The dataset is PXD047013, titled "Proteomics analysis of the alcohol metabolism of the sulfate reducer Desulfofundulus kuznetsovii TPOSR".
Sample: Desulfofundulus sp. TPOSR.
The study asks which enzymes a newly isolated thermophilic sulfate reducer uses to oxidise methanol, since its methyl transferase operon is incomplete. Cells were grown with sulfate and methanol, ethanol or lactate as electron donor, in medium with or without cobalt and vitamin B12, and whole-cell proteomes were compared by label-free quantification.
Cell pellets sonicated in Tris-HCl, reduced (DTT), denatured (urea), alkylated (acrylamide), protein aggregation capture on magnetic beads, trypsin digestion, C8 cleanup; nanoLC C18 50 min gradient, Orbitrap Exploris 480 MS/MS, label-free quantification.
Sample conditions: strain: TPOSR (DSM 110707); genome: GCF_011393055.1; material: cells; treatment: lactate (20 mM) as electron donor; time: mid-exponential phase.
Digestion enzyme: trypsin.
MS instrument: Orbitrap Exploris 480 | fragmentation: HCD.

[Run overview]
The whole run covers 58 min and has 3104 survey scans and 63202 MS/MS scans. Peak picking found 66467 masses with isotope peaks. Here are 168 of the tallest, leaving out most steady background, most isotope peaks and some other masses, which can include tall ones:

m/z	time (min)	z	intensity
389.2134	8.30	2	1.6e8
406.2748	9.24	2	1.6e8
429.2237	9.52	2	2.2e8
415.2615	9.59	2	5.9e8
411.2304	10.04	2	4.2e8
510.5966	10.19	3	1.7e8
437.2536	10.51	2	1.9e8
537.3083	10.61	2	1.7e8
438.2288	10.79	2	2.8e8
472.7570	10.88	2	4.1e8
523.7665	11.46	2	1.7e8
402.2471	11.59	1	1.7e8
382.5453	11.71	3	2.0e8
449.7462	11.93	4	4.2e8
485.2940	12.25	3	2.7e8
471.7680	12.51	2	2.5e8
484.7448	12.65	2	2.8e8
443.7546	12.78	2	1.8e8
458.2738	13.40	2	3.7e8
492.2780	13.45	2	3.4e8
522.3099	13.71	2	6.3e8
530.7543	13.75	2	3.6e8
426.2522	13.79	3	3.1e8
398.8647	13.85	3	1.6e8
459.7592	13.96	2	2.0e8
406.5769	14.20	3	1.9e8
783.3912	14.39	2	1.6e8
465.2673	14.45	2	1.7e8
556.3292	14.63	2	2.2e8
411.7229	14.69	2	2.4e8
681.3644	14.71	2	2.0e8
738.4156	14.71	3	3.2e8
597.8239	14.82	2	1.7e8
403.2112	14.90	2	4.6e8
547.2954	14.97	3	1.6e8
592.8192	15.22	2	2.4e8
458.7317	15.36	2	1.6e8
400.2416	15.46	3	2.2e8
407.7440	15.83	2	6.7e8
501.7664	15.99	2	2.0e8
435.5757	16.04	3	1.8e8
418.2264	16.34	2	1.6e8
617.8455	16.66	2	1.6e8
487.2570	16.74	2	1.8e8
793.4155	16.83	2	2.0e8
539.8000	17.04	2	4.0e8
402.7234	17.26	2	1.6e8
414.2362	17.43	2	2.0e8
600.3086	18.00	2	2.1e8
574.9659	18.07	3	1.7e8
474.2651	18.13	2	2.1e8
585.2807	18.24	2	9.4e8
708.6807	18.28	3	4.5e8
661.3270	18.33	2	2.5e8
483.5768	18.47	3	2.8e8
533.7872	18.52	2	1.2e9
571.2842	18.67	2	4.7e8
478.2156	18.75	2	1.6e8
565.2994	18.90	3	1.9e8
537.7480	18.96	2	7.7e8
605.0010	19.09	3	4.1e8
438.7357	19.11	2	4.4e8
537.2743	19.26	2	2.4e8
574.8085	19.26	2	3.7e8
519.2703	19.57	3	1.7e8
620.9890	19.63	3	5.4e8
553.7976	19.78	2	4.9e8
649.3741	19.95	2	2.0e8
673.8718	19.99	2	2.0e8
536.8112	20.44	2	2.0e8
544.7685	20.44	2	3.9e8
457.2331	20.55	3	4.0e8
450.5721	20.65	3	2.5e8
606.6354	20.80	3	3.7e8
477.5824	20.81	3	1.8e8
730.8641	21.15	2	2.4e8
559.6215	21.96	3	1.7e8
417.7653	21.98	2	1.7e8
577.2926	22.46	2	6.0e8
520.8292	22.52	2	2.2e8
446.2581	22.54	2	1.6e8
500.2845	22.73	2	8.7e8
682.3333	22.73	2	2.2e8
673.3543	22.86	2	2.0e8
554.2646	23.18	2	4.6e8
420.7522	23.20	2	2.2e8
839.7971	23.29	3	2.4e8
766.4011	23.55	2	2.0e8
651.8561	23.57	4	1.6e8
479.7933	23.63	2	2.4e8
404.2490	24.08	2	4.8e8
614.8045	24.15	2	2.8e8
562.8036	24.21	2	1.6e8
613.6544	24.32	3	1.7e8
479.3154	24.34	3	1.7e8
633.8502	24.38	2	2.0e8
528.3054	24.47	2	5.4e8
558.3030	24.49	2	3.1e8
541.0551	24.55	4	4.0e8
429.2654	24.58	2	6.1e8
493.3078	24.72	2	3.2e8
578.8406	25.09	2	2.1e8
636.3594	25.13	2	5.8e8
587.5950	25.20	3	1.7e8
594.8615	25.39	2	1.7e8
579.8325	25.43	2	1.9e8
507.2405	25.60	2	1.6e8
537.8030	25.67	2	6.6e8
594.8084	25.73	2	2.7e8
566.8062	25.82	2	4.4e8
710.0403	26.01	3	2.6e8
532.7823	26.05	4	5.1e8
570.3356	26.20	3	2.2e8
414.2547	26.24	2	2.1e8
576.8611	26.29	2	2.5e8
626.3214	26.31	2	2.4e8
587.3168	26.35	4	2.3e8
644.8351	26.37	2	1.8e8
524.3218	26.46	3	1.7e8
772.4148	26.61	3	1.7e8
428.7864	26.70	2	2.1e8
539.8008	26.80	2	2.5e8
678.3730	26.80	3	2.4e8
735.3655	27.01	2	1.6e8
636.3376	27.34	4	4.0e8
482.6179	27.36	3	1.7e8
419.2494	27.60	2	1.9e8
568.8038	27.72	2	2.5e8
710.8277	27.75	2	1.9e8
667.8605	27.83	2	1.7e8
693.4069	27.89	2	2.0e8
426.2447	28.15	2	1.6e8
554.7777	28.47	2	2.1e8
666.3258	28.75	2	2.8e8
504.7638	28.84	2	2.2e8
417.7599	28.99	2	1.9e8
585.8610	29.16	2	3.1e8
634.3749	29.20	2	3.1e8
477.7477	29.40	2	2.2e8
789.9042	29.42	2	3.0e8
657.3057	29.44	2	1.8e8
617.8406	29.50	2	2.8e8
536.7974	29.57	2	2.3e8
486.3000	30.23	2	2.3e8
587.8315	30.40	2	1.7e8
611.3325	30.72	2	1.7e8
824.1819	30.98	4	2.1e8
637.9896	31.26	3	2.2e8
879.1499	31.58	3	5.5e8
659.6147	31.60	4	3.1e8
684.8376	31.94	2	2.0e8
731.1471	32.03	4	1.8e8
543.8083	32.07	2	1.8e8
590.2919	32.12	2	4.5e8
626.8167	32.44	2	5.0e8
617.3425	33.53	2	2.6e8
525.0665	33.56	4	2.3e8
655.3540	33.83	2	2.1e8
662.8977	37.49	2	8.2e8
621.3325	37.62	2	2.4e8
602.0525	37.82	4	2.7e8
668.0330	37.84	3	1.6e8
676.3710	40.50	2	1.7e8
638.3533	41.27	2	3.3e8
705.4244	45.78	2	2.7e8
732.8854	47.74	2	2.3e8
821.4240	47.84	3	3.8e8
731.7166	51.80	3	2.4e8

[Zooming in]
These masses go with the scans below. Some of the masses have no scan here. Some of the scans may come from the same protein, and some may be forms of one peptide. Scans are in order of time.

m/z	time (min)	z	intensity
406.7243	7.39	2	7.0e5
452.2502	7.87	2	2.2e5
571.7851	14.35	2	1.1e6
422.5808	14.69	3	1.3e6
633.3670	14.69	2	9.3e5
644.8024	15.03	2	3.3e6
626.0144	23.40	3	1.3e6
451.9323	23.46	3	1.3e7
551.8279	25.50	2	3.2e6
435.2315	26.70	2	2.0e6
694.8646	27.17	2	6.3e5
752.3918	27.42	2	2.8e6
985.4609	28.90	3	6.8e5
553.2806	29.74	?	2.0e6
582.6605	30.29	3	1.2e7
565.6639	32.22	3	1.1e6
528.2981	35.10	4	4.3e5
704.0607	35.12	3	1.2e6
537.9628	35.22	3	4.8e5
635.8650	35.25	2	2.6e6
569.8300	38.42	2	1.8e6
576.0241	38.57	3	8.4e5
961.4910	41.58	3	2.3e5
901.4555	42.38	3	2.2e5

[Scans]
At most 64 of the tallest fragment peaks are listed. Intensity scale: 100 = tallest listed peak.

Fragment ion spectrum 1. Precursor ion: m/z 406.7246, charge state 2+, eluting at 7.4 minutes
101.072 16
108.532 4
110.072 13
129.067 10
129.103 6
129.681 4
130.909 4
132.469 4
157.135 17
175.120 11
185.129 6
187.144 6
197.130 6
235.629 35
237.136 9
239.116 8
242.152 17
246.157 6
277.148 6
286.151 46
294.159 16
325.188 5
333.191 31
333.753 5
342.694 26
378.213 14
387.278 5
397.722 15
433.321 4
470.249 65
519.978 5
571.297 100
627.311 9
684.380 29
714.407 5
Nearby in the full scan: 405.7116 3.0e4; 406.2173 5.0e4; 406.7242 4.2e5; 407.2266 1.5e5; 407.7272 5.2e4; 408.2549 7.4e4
Annotation:
a2 101.072
immonium H 110.072
b2 129.067
internal-AL-CO 157.135
y1 175.120
internal-AL 185.129
y4^2+ 235.629
internal-TH 239.116
b3 242.152
y2 246.157
y5-H2O^2+ 277.148
y5^2+ 286.151
b4-H2O 325.188
y3 333.191
y6^2+ 342.694
y7^2+ 378.213
precursor-H2O^2+ 397.722
y4 470.249
y5 571.297
y6 684.380
Best candidate: GALTHSAR (confidence 0.99)
From: Probable nicotinate-nucleotide pyrophosphorylase [carboxylating] (SAMN02745219_01076, A0A1M6E041, Desulfofundulus thermosubterraneus)

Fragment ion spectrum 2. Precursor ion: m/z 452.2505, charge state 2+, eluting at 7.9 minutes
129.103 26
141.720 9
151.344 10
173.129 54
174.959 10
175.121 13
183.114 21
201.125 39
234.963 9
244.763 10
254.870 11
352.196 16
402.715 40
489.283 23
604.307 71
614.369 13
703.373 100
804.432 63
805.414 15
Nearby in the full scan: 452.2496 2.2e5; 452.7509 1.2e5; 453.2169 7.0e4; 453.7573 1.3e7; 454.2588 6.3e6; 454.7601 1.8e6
Annotation:
a2 173.129
y1 175.121
b2-H2O 183.114
b2 201.125
y6^2+ 352.196
y7^2+ 402.715
y4 489.283
y5 604.307
y6 703.373
y7 804.432
Best candidate: VTVDEGKR (confidence 0.99)
From: Amino acid/amide ABC transporter substrate-binding protein, HAAT family (SAMN02745219_00937, A0A1M6DJ32, Desulfofundulus thermosubterraneus)

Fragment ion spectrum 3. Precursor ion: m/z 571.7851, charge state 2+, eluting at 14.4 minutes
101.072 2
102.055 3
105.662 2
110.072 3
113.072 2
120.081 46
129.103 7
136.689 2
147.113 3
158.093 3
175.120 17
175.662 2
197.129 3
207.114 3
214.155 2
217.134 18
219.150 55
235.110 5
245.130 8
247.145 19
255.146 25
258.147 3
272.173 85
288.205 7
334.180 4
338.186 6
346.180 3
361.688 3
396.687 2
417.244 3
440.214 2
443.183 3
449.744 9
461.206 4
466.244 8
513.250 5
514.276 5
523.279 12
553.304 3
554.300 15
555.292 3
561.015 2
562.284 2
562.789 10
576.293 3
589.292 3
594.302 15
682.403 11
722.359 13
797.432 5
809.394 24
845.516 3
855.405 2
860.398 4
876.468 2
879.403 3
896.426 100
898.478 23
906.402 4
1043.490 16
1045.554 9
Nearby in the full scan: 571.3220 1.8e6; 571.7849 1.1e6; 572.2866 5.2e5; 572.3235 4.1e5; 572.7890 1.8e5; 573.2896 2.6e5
Annotation:
immonium Q 101.072
immonium F 120.081
y1-NH3 158.093
y1 175.120
internal-FS-CO 207.114
a2 219.150
internal-FS 235.110
b2 247.145
b3 334.180
y2 338.186
y5^2+ 361.688
y6-NH3^2+ 396.687
y3 466.244
y8-H2O^2+ 513.250
y4-H2O 576.293
y4 594.302
y5 722.359
y6 809.394
y7-NH3 879.403
y7 896.426
y8 1043.490
Best candidate: VFSSQQQYR (confidence 0.99)
From: DUF4430 domain-containing protein (GFC01_06515, A0A6N7IQQ3, Desulfofundulus thermobenzoicus)

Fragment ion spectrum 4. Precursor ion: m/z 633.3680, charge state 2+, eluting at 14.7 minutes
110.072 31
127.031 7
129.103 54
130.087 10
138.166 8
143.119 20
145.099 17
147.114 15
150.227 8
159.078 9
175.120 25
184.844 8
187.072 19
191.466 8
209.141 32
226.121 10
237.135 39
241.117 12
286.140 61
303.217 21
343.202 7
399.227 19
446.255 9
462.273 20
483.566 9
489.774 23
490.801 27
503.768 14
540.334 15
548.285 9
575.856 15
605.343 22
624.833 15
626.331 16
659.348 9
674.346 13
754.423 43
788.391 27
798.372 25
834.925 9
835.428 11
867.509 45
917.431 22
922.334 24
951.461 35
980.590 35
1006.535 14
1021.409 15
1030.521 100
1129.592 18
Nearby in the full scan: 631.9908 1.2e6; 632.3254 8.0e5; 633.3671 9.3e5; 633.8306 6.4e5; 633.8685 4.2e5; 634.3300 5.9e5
Annotation:
immonium H 110.072
y1-H2O 129.103
y1-NH3 130.087
y1 147.114
a2 159.078
b2 187.072
b3 286.140
b4 399.227
y8^2+ 490.801
b9^2+ 503.768
y9^2+ 540.334
y10^2+ 575.856
y5 626.331
y6 754.423
y7 867.509
y8 980.590
b9 1006.535
Best candidate: DAVLIKDNHIK (confidence 0.99)
From: Probable nicotinate-nucleotide pyrophosphorylase [carboxylating] (SAMN02745219_01076, A0A1M6E041, Desulfofundulus thermosubterraneus)

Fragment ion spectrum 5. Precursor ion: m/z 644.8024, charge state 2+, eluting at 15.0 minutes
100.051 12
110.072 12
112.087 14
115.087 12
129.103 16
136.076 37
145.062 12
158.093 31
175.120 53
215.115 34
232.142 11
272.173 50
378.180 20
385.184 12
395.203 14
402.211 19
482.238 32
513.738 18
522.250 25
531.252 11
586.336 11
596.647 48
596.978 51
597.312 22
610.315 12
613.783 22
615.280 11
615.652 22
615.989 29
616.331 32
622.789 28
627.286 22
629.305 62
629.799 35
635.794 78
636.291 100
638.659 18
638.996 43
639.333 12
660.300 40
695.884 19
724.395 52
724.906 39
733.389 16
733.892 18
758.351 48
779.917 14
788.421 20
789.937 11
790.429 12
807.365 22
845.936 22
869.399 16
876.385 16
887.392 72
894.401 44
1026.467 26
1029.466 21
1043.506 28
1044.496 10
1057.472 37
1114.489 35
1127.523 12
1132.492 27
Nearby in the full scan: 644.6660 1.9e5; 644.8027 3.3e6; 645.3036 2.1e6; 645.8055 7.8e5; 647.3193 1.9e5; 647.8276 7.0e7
Annotation:
immonium R-NH3 112.087
immonium Y 136.076
b2 145.062
y1-NH3 158.093
y1 175.120
y2-NH3 215.115
y2 232.142
y3-NH3 378.180
b4-NH3 385.184
y3 395.203
b4 402.211
y4 482.238
y8-NH3^2+ 513.738
y8^2+ 522.250
b5 531.252
y5 629.305
precursor-H2O^2+ 635.794
precursor-NH3^2+ 636.291
b6 660.300
y6 758.351
b7 807.365
b8-H2O 876.385
y7 887.392
b8 894.401
y8-NH3 1026.467
a9 1029.466
y8 1043.506
b9 1057.472
b10 1114.489
y9-NH3 1127.523
Best candidate: SGTREEFSYGR (confidence 0.99)
From: Agmatinase (SAMN02745219_03049, A0A1M6L4I3, Desulfofundulus thermosubterraneus)

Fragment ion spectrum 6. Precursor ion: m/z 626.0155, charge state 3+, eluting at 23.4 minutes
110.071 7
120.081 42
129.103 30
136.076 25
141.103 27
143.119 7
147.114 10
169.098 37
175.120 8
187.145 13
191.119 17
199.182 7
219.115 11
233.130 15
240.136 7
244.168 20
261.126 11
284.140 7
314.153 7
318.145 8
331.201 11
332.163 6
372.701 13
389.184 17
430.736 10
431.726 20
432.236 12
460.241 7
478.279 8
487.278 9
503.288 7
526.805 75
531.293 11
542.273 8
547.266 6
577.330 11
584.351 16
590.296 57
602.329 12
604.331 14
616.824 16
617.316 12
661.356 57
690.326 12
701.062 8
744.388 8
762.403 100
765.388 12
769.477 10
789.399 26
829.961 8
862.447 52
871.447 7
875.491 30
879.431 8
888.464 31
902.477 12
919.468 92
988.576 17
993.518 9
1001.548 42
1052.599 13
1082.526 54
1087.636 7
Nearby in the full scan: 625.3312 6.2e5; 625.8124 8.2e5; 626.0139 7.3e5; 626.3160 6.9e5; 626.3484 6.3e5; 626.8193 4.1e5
Annotation:
immonium F 120.081
y1-H2O 129.103
y1 147.114
a2 191.119
b2 219.115
y2 244.168
y3 331.201
y8-H2O^2+ 372.701
y5 503.288
y6 604.331
y7 661.356
b6 690.326
y8-H2O 744.388
y8 762.403
b7 789.399
b8-NH3 871.447
y9 875.491
b8 888.464
y10 988.576
b9 1001.548
y11 1087.636
Best candidate: FANDNKVVLITGTATSPK (confidence 0.99)
From: Amino acid/amide ABC transporter substrate-binding protein, HAAT family (SAMN02745219_00937, A0A1M6DJ32, Desulfofundulus thermosubterraneus)

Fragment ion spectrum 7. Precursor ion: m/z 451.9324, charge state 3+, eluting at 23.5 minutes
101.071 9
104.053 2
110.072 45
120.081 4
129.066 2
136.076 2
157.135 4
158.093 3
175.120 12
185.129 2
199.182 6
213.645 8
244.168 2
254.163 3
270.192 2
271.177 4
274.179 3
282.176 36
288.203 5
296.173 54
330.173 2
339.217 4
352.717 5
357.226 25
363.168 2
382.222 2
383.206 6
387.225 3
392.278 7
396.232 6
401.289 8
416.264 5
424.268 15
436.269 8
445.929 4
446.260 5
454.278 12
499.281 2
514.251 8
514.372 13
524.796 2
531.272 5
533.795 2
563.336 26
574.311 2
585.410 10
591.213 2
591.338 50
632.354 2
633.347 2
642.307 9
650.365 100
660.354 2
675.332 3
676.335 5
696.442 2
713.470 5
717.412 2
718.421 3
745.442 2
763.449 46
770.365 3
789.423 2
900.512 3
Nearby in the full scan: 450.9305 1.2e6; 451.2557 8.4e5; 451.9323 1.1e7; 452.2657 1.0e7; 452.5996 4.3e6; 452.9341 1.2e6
Annotation:
immonium Q 101.071
immonium H 110.072
immonium F 120.081
y1-NH3 158.093
y1 175.120
b2 270.192
y2-NH3 271.177
y2 288.203
b5^2+ 296.173
b3-H2O 339.217
b6^2+ 352.717
b3 357.226
internal-SFQ 363.168
y6^2+ 382.222
b7-H2O^2+ 387.225
b7^2+ 396.232
y3 416.264
b4-H2O 436.269
precursor-H2O^3+ 445.929
precursor-NH3^3+ 446.260
b4 454.278
y8^2+ 499.281
b9-H2O^2+ 524.796
b9^2+ 533.795
y4 563.336
b5-NH3 574.311
b5 591.338
y5-H2O 632.354
y5-NH3 633.347
y5 650.365
y6-H2O 745.442
y6 763.449
y7 900.512
Best candidate: RLSPHISFQIR (confidence 0.99)
From: Probable nicotinate-nucleotide pyrophosphorylase [carboxylating] (SAMN02745219_01076, A0A1M6E041, Desulfofundulus thermosubterraneus)

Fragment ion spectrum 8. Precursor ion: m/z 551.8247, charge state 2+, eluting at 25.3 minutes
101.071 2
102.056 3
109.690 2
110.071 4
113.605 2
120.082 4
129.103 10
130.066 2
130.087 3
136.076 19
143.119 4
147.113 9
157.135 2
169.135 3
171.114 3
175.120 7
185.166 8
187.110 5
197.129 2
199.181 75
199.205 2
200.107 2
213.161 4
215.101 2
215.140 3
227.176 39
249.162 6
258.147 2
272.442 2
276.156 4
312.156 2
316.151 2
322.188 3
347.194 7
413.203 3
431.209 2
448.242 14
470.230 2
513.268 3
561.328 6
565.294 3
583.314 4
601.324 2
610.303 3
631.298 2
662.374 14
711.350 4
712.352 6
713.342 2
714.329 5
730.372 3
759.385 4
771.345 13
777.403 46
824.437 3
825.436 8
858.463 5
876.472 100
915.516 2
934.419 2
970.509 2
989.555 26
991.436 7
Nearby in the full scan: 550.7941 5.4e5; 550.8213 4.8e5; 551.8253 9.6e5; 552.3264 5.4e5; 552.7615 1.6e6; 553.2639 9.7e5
Annotation:
immonium E 102.056
y1-H2O 129.103
y1-NH3 130.087
y1 147.113
internal-LV-CO 185.166
internal-TL-H2O 197.129
a2 199.181
internal-LV 213.161
internal-TL 215.140
b2 227.176
y2-H2O 258.147
y2 276.156
internal-VDT 316.151
y3 347.194
y4 448.242
y5 561.328
y6 662.374
y7-H2O 759.385
y7 777.403
y8-H2O 858.463
y8 876.472
y9 989.555
Best candidate: ILVDTLTAEK (confidence 0.99)
From: Glycosyltransferase involved in cell wall bisynthesis (SAMN02745219_02528, A0A1M6J6Q0, Desulfofundulus thermosubterraneus)

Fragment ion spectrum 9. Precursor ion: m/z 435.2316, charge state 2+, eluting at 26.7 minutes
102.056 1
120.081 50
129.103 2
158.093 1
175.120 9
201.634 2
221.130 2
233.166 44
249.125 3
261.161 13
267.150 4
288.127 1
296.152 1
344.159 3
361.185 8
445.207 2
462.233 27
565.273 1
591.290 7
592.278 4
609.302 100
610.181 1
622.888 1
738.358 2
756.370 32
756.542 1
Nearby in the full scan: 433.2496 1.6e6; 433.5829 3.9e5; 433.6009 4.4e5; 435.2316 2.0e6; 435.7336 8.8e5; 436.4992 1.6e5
Annotation:
immonium E 102.056
immonium F 120.081
y1-NH3 158.093
y1 175.120
internal-FT-CO 221.130
a2 233.166
internal-FT 249.125
b2 261.161
y5-H2O^2+ 296.152
y3-NH3 344.159
y3 361.185
y4-NH3 445.207
y4 462.233
y5-H2O 591.290
y5-NH3 592.278
y5 609.302
y6-H2O 738.358
y6 756.370
Best candidate: LFFTGER (confidence 0.99)
From: Glycosyltransferase involved in cell wall bisynthesis (SAMN02745219_02528, A0A1M6J6Q0, Desulfofundulus thermosubterraneus)

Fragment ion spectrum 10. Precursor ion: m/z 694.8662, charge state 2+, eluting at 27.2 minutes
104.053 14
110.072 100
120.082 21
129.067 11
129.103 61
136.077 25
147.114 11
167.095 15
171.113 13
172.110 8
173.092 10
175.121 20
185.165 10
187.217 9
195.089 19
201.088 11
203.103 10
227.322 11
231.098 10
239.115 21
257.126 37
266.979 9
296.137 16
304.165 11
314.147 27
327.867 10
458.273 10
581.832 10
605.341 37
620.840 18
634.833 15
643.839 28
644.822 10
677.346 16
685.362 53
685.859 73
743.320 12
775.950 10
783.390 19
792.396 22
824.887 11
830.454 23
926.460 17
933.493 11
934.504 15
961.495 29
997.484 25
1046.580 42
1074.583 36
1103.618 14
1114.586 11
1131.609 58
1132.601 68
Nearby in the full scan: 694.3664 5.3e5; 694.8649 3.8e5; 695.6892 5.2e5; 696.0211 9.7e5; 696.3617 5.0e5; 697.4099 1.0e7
Annotation: none made
Best candidate: no peptide assigned

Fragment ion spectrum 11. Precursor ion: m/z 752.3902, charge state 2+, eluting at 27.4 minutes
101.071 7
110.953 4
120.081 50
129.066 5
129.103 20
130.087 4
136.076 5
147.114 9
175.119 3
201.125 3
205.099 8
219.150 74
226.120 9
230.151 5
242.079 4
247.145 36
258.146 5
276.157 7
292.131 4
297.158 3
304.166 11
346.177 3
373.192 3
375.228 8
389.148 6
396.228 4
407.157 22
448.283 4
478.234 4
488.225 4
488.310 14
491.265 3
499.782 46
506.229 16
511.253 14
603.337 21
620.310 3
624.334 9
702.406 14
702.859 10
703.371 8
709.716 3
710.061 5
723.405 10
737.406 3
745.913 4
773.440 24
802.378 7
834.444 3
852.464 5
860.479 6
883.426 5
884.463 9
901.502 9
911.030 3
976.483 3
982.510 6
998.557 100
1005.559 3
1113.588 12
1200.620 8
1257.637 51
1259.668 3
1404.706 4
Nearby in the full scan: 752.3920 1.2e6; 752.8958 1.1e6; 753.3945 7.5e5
Annotation:
immonium Q 101.071
immonium F 120.081
y1-H2O 129.103
y1-NH3 130.087
y1 147.114
internal-FG 205.099
a2 219.150
internal-PQ 226.120
b2 247.145
y2-H2O 258.146
y2 276.157
internal-FGS 292.131
internal-PQA 297.158
b3 304.166
b4-H2O 373.192
y3 375.228
internal-PQAV 396.228
internal-FGSD 407.157
a5 478.234
y4 488.310
y9-NH3^2+ 491.265
y9^2+ 499.782
b5 506.229
internal-PQAVD 511.253
y5 603.337
internal-PQAVDI 624.334
y6 702.406
y13^2+ 702.859
y7 773.440
b8 802.378
y8 901.502
y9 998.557
y10 1113.588
y11 1200.620
y12 1257.637
y13 1404.706
Best candidate: VFGSDPQAVDIVEK (confidence 0.99)
From: SLH domain-containing protein (GFC01_09525, A0A6N7IR02, Desulfofundulus thermobenzoicus)

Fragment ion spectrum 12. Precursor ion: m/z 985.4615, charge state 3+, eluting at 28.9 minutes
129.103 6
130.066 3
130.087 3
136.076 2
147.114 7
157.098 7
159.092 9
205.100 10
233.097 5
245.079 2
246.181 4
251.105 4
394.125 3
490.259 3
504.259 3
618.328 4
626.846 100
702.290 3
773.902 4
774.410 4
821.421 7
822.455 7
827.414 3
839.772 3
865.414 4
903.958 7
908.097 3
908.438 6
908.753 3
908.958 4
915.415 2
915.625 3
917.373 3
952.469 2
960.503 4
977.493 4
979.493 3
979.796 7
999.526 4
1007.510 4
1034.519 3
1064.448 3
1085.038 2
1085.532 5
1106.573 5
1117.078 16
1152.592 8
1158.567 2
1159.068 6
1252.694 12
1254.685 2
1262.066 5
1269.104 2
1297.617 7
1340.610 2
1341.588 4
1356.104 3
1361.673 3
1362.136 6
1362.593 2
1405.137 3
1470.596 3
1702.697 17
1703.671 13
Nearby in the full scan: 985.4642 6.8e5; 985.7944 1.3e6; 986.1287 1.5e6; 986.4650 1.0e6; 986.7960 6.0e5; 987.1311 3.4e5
Annotation:
y1-H2O 129.103
y1-NH3 130.087
immonium Y 136.076
y1 147.114
immonium W 159.092
a2 205.100
b2 233.097
y2 246.181
internal-YS 251.105
y10-NH3^2+ 618.328
y10^2+ 626.846
y14^2+ 827.414
y23^3+ 908.097
y23^3+ 13C 908.438
y15^2+ 908.958
y16^2+ 977.493
precursor-NH3^3+ 979.796
y8 999.526
y17^2+ 1034.519
y18^2+ 1085.038
y18^2+ 13C 1085.532
y19^2+ 1158.567
y19^2+ 13C 1159.068
y10 1252.694
b22^2+ 1262.066
y23^2+ 1361.673
b15 1702.697
Best candidate: TMEGGYFTNHYSAQDPRPEVQNWVK (confidence 0.99)
From: Amino acid/amide ABC transporter substrate-binding protein, HAAT family (SAMN02745219_00937, A0A1M6DJ32, Desulfofundulus thermosubterraneus)

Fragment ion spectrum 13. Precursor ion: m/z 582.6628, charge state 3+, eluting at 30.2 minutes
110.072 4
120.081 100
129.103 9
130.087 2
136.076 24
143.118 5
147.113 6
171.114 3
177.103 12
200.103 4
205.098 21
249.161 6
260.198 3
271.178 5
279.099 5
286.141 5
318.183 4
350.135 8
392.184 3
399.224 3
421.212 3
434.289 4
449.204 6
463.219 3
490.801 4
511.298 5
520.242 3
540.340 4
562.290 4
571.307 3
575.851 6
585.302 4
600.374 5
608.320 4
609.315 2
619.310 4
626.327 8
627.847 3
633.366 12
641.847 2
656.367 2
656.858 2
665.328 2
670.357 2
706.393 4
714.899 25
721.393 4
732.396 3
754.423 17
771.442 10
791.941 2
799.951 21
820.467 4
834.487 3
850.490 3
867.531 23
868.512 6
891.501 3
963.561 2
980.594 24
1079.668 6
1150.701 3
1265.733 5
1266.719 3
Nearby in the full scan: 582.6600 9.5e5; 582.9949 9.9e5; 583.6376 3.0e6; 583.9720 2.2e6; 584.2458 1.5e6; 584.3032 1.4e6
Relative to scan 4, this peptide measures about 480.25 Da heavier. Shared peaks include that scan's y1, y5, y6, y8, y8^2+, y9^2+ and y10^2+.
Annotation:
immonium H 110.072
immonium F 120.081
y1-H2O 129.103
y1-NH3 130.087
immonium Y 136.076
internal-GL-CO 143.118
y1 147.113
internal-GL 171.114
a2 177.103
b2 205.098
y2 260.198
internal-YD 279.099
internal-DAV 286.141
b3 318.183
internal-YDA 350.135
internal-LYD 392.184
internal-DAVL 399.224
internal-GLYD 449.204
internal-LYDA 463.219
y8^2+ 490.801
y4 511.298
y9^2+ 540.340
y10^2+ 575.851
y5-H2O 608.320
y5 626.327
y11^2+ 633.366
y12^2+ 714.899
y6 754.423
y13^2+ 771.442
y14^2+ 799.951
y7-NH3 850.490
y8-NH3 963.561
y8 980.594
y9 1079.668
y10 1150.701
y11 1265.733
Best candidate: FGLYDAVLIKDNHIK (confidence 0.99)
From: Probable nicotinate-nucleotide pyrophosphorylase [carboxylating] (SAMN02745219_01076, A0A1M6E041, Desulfofundulus thermosubterraneus)

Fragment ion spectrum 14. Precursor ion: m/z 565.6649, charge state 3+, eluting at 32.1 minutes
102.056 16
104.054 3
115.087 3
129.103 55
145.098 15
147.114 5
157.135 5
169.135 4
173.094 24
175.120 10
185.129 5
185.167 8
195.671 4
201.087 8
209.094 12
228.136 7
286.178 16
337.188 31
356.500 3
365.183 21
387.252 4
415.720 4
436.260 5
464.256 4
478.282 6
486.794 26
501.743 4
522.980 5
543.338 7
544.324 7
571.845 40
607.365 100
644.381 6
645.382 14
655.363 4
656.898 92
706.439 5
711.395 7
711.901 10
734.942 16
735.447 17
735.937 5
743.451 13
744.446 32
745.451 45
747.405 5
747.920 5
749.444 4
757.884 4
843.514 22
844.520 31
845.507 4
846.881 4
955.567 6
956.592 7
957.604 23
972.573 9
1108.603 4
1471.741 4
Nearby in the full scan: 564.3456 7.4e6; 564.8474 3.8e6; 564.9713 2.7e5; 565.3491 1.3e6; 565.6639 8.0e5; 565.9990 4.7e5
Annotation:
a1 102.056
y1 175.120
b2-H2O 209.094
internal-VAG 228.136
b4-H2O 365.183
b5-H2O 464.256
y3 478.282
y9^2+ 486.794
y10^2+ 543.338
y11^2+ 571.845
y12^2+ 607.365
y13^2+ 656.898
y14^2+ 706.439
y15^2+ 734.942
y15^2+ 13C 735.447
y9 972.573
Best candidate: EPGVVAGLPVAGAVFRR (confidence 0.99)
From: Probable nicotinate-nucleotide pyrophosphorylase [carboxylating] (SAMN02745219_01076, A0A1M6E041, Desulfofundulus thermosubterraneus)

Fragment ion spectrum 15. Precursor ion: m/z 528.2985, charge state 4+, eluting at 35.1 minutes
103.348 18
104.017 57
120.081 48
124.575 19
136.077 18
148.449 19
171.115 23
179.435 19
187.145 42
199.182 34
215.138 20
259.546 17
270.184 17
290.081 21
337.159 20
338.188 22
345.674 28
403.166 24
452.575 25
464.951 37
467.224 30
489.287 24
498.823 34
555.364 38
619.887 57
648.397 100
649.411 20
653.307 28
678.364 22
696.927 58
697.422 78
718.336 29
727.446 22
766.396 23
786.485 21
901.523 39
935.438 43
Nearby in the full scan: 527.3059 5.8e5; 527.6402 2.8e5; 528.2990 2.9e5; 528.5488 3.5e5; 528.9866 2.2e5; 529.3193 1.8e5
Annotation:
immonium F 120.081
y12^3+ 464.951
y8^2+ 498.823
y9^2+ 555.364
y10^2+ 619.887
y11^2+ 648.397
y12^2+ 696.927
y12^2+ 13C 697.422
b6 718.336
y6 727.446
Best candidate: ANTHFFPGEILRPLTQIR (confidence 0.90)
From: Agmatinase (SAMN02745219_03049, A0A1M6L4I3, Desulfofundulus thermosubterraneus)

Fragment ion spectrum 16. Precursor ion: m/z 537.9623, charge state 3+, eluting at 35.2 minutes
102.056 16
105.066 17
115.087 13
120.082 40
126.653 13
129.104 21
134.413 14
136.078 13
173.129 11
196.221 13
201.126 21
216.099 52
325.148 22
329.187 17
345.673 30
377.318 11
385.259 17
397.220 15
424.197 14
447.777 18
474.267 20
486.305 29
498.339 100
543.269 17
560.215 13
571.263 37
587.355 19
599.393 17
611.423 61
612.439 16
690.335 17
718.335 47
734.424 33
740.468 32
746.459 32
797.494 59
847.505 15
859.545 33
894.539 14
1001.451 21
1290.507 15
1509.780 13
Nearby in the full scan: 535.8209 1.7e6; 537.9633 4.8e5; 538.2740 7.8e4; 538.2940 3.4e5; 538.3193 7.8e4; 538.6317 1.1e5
Annotation:
immonium E 102.056
immonium F 120.082
internal-NT 216.099
y3 385.259
b4 424.197
y8^2+ 447.777
y4 498.339
a5 543.269
b5 571.263
y5 611.423
a6 690.335
b6 718.335
y6 740.468
y7 797.494
y8 894.539
b9 1001.451
Best candidate: ANTHFFPGEILRPL (confidence 0.99)
From: Agmatinase (SAMN02745219_03049, A0A1M6L4I3, Desulfofundulus thermosubterraneus)

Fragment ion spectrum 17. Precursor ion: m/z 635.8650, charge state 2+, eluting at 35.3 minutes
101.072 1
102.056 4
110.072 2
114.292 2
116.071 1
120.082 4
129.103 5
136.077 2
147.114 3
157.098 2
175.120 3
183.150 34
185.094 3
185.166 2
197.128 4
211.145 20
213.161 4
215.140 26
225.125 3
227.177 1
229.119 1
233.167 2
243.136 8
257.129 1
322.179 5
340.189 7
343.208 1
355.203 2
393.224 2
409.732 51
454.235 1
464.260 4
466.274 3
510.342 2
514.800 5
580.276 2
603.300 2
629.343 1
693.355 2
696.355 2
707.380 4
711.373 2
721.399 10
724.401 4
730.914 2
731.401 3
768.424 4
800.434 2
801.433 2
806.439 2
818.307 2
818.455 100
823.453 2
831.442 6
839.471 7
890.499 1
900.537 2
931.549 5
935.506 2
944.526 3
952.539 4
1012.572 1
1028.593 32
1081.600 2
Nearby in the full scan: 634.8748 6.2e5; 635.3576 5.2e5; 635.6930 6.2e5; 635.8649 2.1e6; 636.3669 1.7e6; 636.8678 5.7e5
Annotation:
a1 102.056
immonium F 120.082
internal-PS-CO 157.098
y1 175.120
internal-IP-CO 183.150
internal-PS 185.094
internal-IP 211.145
a2 215.140
b2-H2O 225.125
b2 243.136
b3-H2O 322.179
b3 340.189
y3 393.224
y8^2+ 409.732
y4 464.260
y9^2+ 466.274
y10^2+ 514.800
y7 721.399
y8-H2O 800.434
y8-NH3 801.433
y8 818.455
y9 931.549
y10 1028.593
Best candidate: EIPLPSGIAFAR (confidence 0.99)
From: UDP-N-acetylmuramoyl-L-alanyl-D-glutamate--2,6-diaminopimelate ligase (murE, A0A1M6CC27, Desulfofundulus thermosubterraneus)
Probably co-isolated: QLKPADAVEIAEEHLLK (3+, m/z 635.36): y1 147.114, y4 510.342, b7 724.401, y6 768.424, y7 839.471, y9 1081.600

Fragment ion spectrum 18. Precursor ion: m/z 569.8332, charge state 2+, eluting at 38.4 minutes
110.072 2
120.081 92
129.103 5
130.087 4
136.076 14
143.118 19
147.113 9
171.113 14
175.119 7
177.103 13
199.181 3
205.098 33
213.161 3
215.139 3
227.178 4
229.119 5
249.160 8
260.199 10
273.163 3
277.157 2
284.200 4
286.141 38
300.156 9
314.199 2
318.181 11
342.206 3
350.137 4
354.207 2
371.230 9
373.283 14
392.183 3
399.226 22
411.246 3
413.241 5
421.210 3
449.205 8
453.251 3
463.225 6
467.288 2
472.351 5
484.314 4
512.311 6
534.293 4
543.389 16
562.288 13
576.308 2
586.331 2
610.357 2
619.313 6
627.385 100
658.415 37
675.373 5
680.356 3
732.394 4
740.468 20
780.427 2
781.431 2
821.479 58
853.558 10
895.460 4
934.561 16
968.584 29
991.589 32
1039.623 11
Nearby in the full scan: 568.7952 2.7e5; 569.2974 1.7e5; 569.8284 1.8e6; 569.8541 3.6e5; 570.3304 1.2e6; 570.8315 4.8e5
Against scan 13, the neutral mass is about 607.31 Da lighter. Recurring here: that scan's b2, b3, y1 and y2. Shifted by that mass, divided by the ion's charge: scan 13's y8 to 373.283 (y3 here), y9 to 472.351 (y4 here), y10 to 543.389 (y5 here), y11 to 658.415 (y6 here), y12^2+ to 411.246 (y7^2+ here).
Annotation:
immonium F 120.081
y1-H2O 129.103
y1-NH3 130.087
immonium Y 136.076
internal-GL-CO 143.118
y1 147.113
internal-GL 171.113
a2 177.103
internal-LI-CO 199.181
b2 205.098
internal-VL 213.161
internal-LI 227.178
internal-LY-CO 249.160
y2 260.199
internal-LY 277.157
internal-AVL 284.200
internal-DAV 286.141
b3 318.181
internal-YDA 350.137
y3 373.283
internal-LYD 392.183
internal-DAVL 399.226
y7^2+ 411.246
internal-GLYD 449.205
y4 472.351
y5 543.389
y6 658.415
y7 821.479
y8 934.561
y9 991.589
Best candidate: FGLYDAVLIK (confidence 0.99)
From: Probable nicotinate-nucleotide pyrophosphorylase [carboxylating] (SAMN02745219_01076, A0A1M6E041, Desulfofundulus thermosubterraneus)

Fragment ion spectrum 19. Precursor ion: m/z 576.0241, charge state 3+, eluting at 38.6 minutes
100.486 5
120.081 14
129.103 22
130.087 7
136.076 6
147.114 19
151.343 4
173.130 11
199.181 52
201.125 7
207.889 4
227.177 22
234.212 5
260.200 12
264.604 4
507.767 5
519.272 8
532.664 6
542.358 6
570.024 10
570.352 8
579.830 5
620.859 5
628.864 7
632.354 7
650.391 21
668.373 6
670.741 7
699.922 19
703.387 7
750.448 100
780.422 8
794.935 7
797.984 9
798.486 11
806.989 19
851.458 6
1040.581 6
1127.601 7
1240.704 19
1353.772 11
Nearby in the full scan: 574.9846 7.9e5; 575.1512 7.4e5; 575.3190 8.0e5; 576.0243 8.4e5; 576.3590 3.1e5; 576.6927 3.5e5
Annotation:
y1-H2O 129.103
y1-NH3 130.087
y1 147.114
internal-TV-CO 173.130
a2 199.181
internal-TV 201.125
b2 227.177
y2 260.200
y9^2+ 542.358
precursor-H2O^3+ 570.024
precursor-NH3^3+ 570.352
b11^2+ 620.859
y11^2+ 650.391
y12^2+ 699.922
y13^2+ 750.448
y14-H2O^2+ 797.984
y14-NH3^2+ 798.486
y14^2+ 806.989
b11 1240.704
b12 1353.772
Best candidate: ILTVSEALRQELLIK (confidence 0.99)
From: Glycosyltransferase involved in cell wall bisynthesis (SAMN02745219_02528, A0A1M6J6Q0, Desulfofundulus thermosubterraneus)

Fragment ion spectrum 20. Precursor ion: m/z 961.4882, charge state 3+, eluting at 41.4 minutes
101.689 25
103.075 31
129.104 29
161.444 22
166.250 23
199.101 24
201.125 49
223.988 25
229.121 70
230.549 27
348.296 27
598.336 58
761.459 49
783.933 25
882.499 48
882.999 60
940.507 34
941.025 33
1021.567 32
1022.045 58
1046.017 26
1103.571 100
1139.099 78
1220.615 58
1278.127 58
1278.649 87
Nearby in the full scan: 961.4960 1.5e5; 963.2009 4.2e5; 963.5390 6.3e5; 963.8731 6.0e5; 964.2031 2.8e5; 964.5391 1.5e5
Annotation: none made
Best candidate: unassigned

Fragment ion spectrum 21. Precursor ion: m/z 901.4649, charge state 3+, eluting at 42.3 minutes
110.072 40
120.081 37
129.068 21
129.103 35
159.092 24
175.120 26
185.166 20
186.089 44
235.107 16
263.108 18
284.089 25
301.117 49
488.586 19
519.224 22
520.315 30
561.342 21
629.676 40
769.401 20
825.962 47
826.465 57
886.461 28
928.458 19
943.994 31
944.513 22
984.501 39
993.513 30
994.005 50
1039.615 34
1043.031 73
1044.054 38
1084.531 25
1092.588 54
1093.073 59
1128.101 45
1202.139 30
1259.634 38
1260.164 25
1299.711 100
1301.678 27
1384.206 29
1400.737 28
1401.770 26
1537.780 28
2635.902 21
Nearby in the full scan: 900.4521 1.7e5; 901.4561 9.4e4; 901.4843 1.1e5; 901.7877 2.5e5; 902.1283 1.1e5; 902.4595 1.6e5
Annotation:
immonium H 110.072
immonium F 120.081
y1 175.120
b2 186.089
internal-DF 263.108
b3-NH3 284.089
b3 301.117
b5 519.224
y5 561.342
y14^2+ 769.401
y16^2+ 886.461
y18-H2O^2+ 984.501
y18^2+ 993.513
y19^2+ 1043.031
y20^2+ 1092.588
y21^2+ 1128.101
y12 1299.711
y13 1400.737
y14 1537.780
Best candidate: GQDFAVVVDYAHTPDGLENILTTAR (confidence 0.90)
From: UDP-N-acetylmuramoyl-L-alanyl-D-glutamate--2,6-diaminopimelate ligase (murE, A0A1M6CC27, Desulfofundulus thermosubterraneus)

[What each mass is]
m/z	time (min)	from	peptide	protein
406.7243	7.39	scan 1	GALTHSAR	Probable nicotinate-nucleotide pyrophosphorylase [carboxylating] (A0A1M6E041)
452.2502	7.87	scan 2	VTVDEGKR	Amino acid/amide ABC transporter substrate-binding protein, HAAT family (A0A1M6DJ32)
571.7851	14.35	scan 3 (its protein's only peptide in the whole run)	VFSSQQQYR	DUF4430 domain-containing protein (A0A6N7IQQ3) (rests on one peptide)
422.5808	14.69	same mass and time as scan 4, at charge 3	DAVLIKDNHIK	Probable nicotinate-nucleotide pyrophosphorylase [carboxylating] (A0A1M6E041)
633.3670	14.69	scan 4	DAVLIKDNHIK	Probable nicotinate-nucleotide pyrophosphorylase [carboxylating] (A0A1M6E041)
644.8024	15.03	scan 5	SGTREEFSYGR	Agmatinase (A0A1M6L4I3)
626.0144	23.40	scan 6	FANDNKVVLITGTATSPK	Amino acid/amide ABC transporter substrate-binding protein, HAAT family (A0A1M6DJ32)
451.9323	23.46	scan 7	RLSPHISFQIR	Probable nicotinate-nucleotide pyrophosphorylase [carboxylating] (A0A1M6E041)
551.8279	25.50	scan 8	ILVDTLTAEK	Glycosyltransferase involved in cell wall bisynthesis (A0A1M6J6Q0)
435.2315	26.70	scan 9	LFFTGER	Glycosyltransferase involved in cell wall bisynthesis (A0A1M6J6Q0)
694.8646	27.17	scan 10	unassigned	-
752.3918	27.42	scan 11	VFGSDPQAVDIVEK	SLH domain-containing protein (A0A6N7IR02)
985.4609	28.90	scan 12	TMEGGYFTNHYSAQDPRPEVQNWVK	Amino acid/amide ABC transporter substrate-binding protein, HAAT family (A0A1M6DJ32)
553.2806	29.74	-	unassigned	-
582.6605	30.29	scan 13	FGLYDAVLIKDNHIK	Probable nicotinate-nucleotide pyrophosphorylase [carboxylating] (A0A1M6E041)
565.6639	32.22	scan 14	EPGVVAGLPVAGAVFRR	Probable nicotinate-nucleotide pyrophosphorylase [carboxylating] (A0A1M6E041)
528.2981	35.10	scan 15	ANTHFFPGEILRPLTQIR	Agmatinase (A0A1M6L4I3)
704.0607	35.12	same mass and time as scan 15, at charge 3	ANTHFFPGEILRPLTQIR	Agmatinase (A0A1M6L4I3)
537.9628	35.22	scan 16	ANTHFFPGEILRPL	Agmatinase (A0A1M6L4I3)
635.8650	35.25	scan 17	EIPLPSGIAFAR	murE
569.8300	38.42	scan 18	FGLYDAVLIK	Probable nicotinate-nucleotide pyrophosphorylase [carboxylating] (A0A1M6E041)
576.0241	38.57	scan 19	ILTVSEALRQELLIK	Glycosyltransferase involved in cell wall bisynthesis (A0A1M6J6Q0)
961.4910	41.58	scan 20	unassigned	-
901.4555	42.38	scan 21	GQDFAVVVDYAHTPDGLENILTTAR	murE

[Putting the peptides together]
- Scans 1, 4, 7, 13, 14 and 18: 6 peptides of Probable nicotinate-nucleotide pyrophosphorylase [carboxylating] (SAMN02745219_01076, A0A1M6E041, Desulfofundulus thermosubterraneus). These scans cover residues 43-69, 155-169 and 260-267 of its 281 residues.
- Scans 2, 6 and 12: 3 peptides of Amino acid/amide ABC transporter substrate-binding protein, HAAT family (SAMN02745219_00937, A0A1M6DJ32, Desulfofundulus thermosubterraneus). These scans cover residues 124-149 and 277-301 of its 389 residues.
- Scans 5, 15 and 16: 3 peptides of Agmatinase (SAMN02745219_03049, A0A1M6L4I3, Desulfofundulus thermosubterraneus). These scans cover residues 174-202 of its 289 residues.
- Scans 8, 9 and 19: 3 peptides of Glycosyltransferase involved in cell wall bisynthesis (SAMN02745219_02528, A0A1M6J6Q0, Desulfofundulus thermosubterraneus). These scans cover residues 75-84, 146-160 and 257-263 of its 399 residues.
- Scans 17 and 21: 2 peptides of UDP-N-acetylmuramoyl-L-alanyl-D-glutamate--2,6-diaminopimelate ligase (murE, A0A1M6CC27, Desulfofundulus thermosubterraneus). These scans cover residues 68-79 and 340-364 of its 493 residues.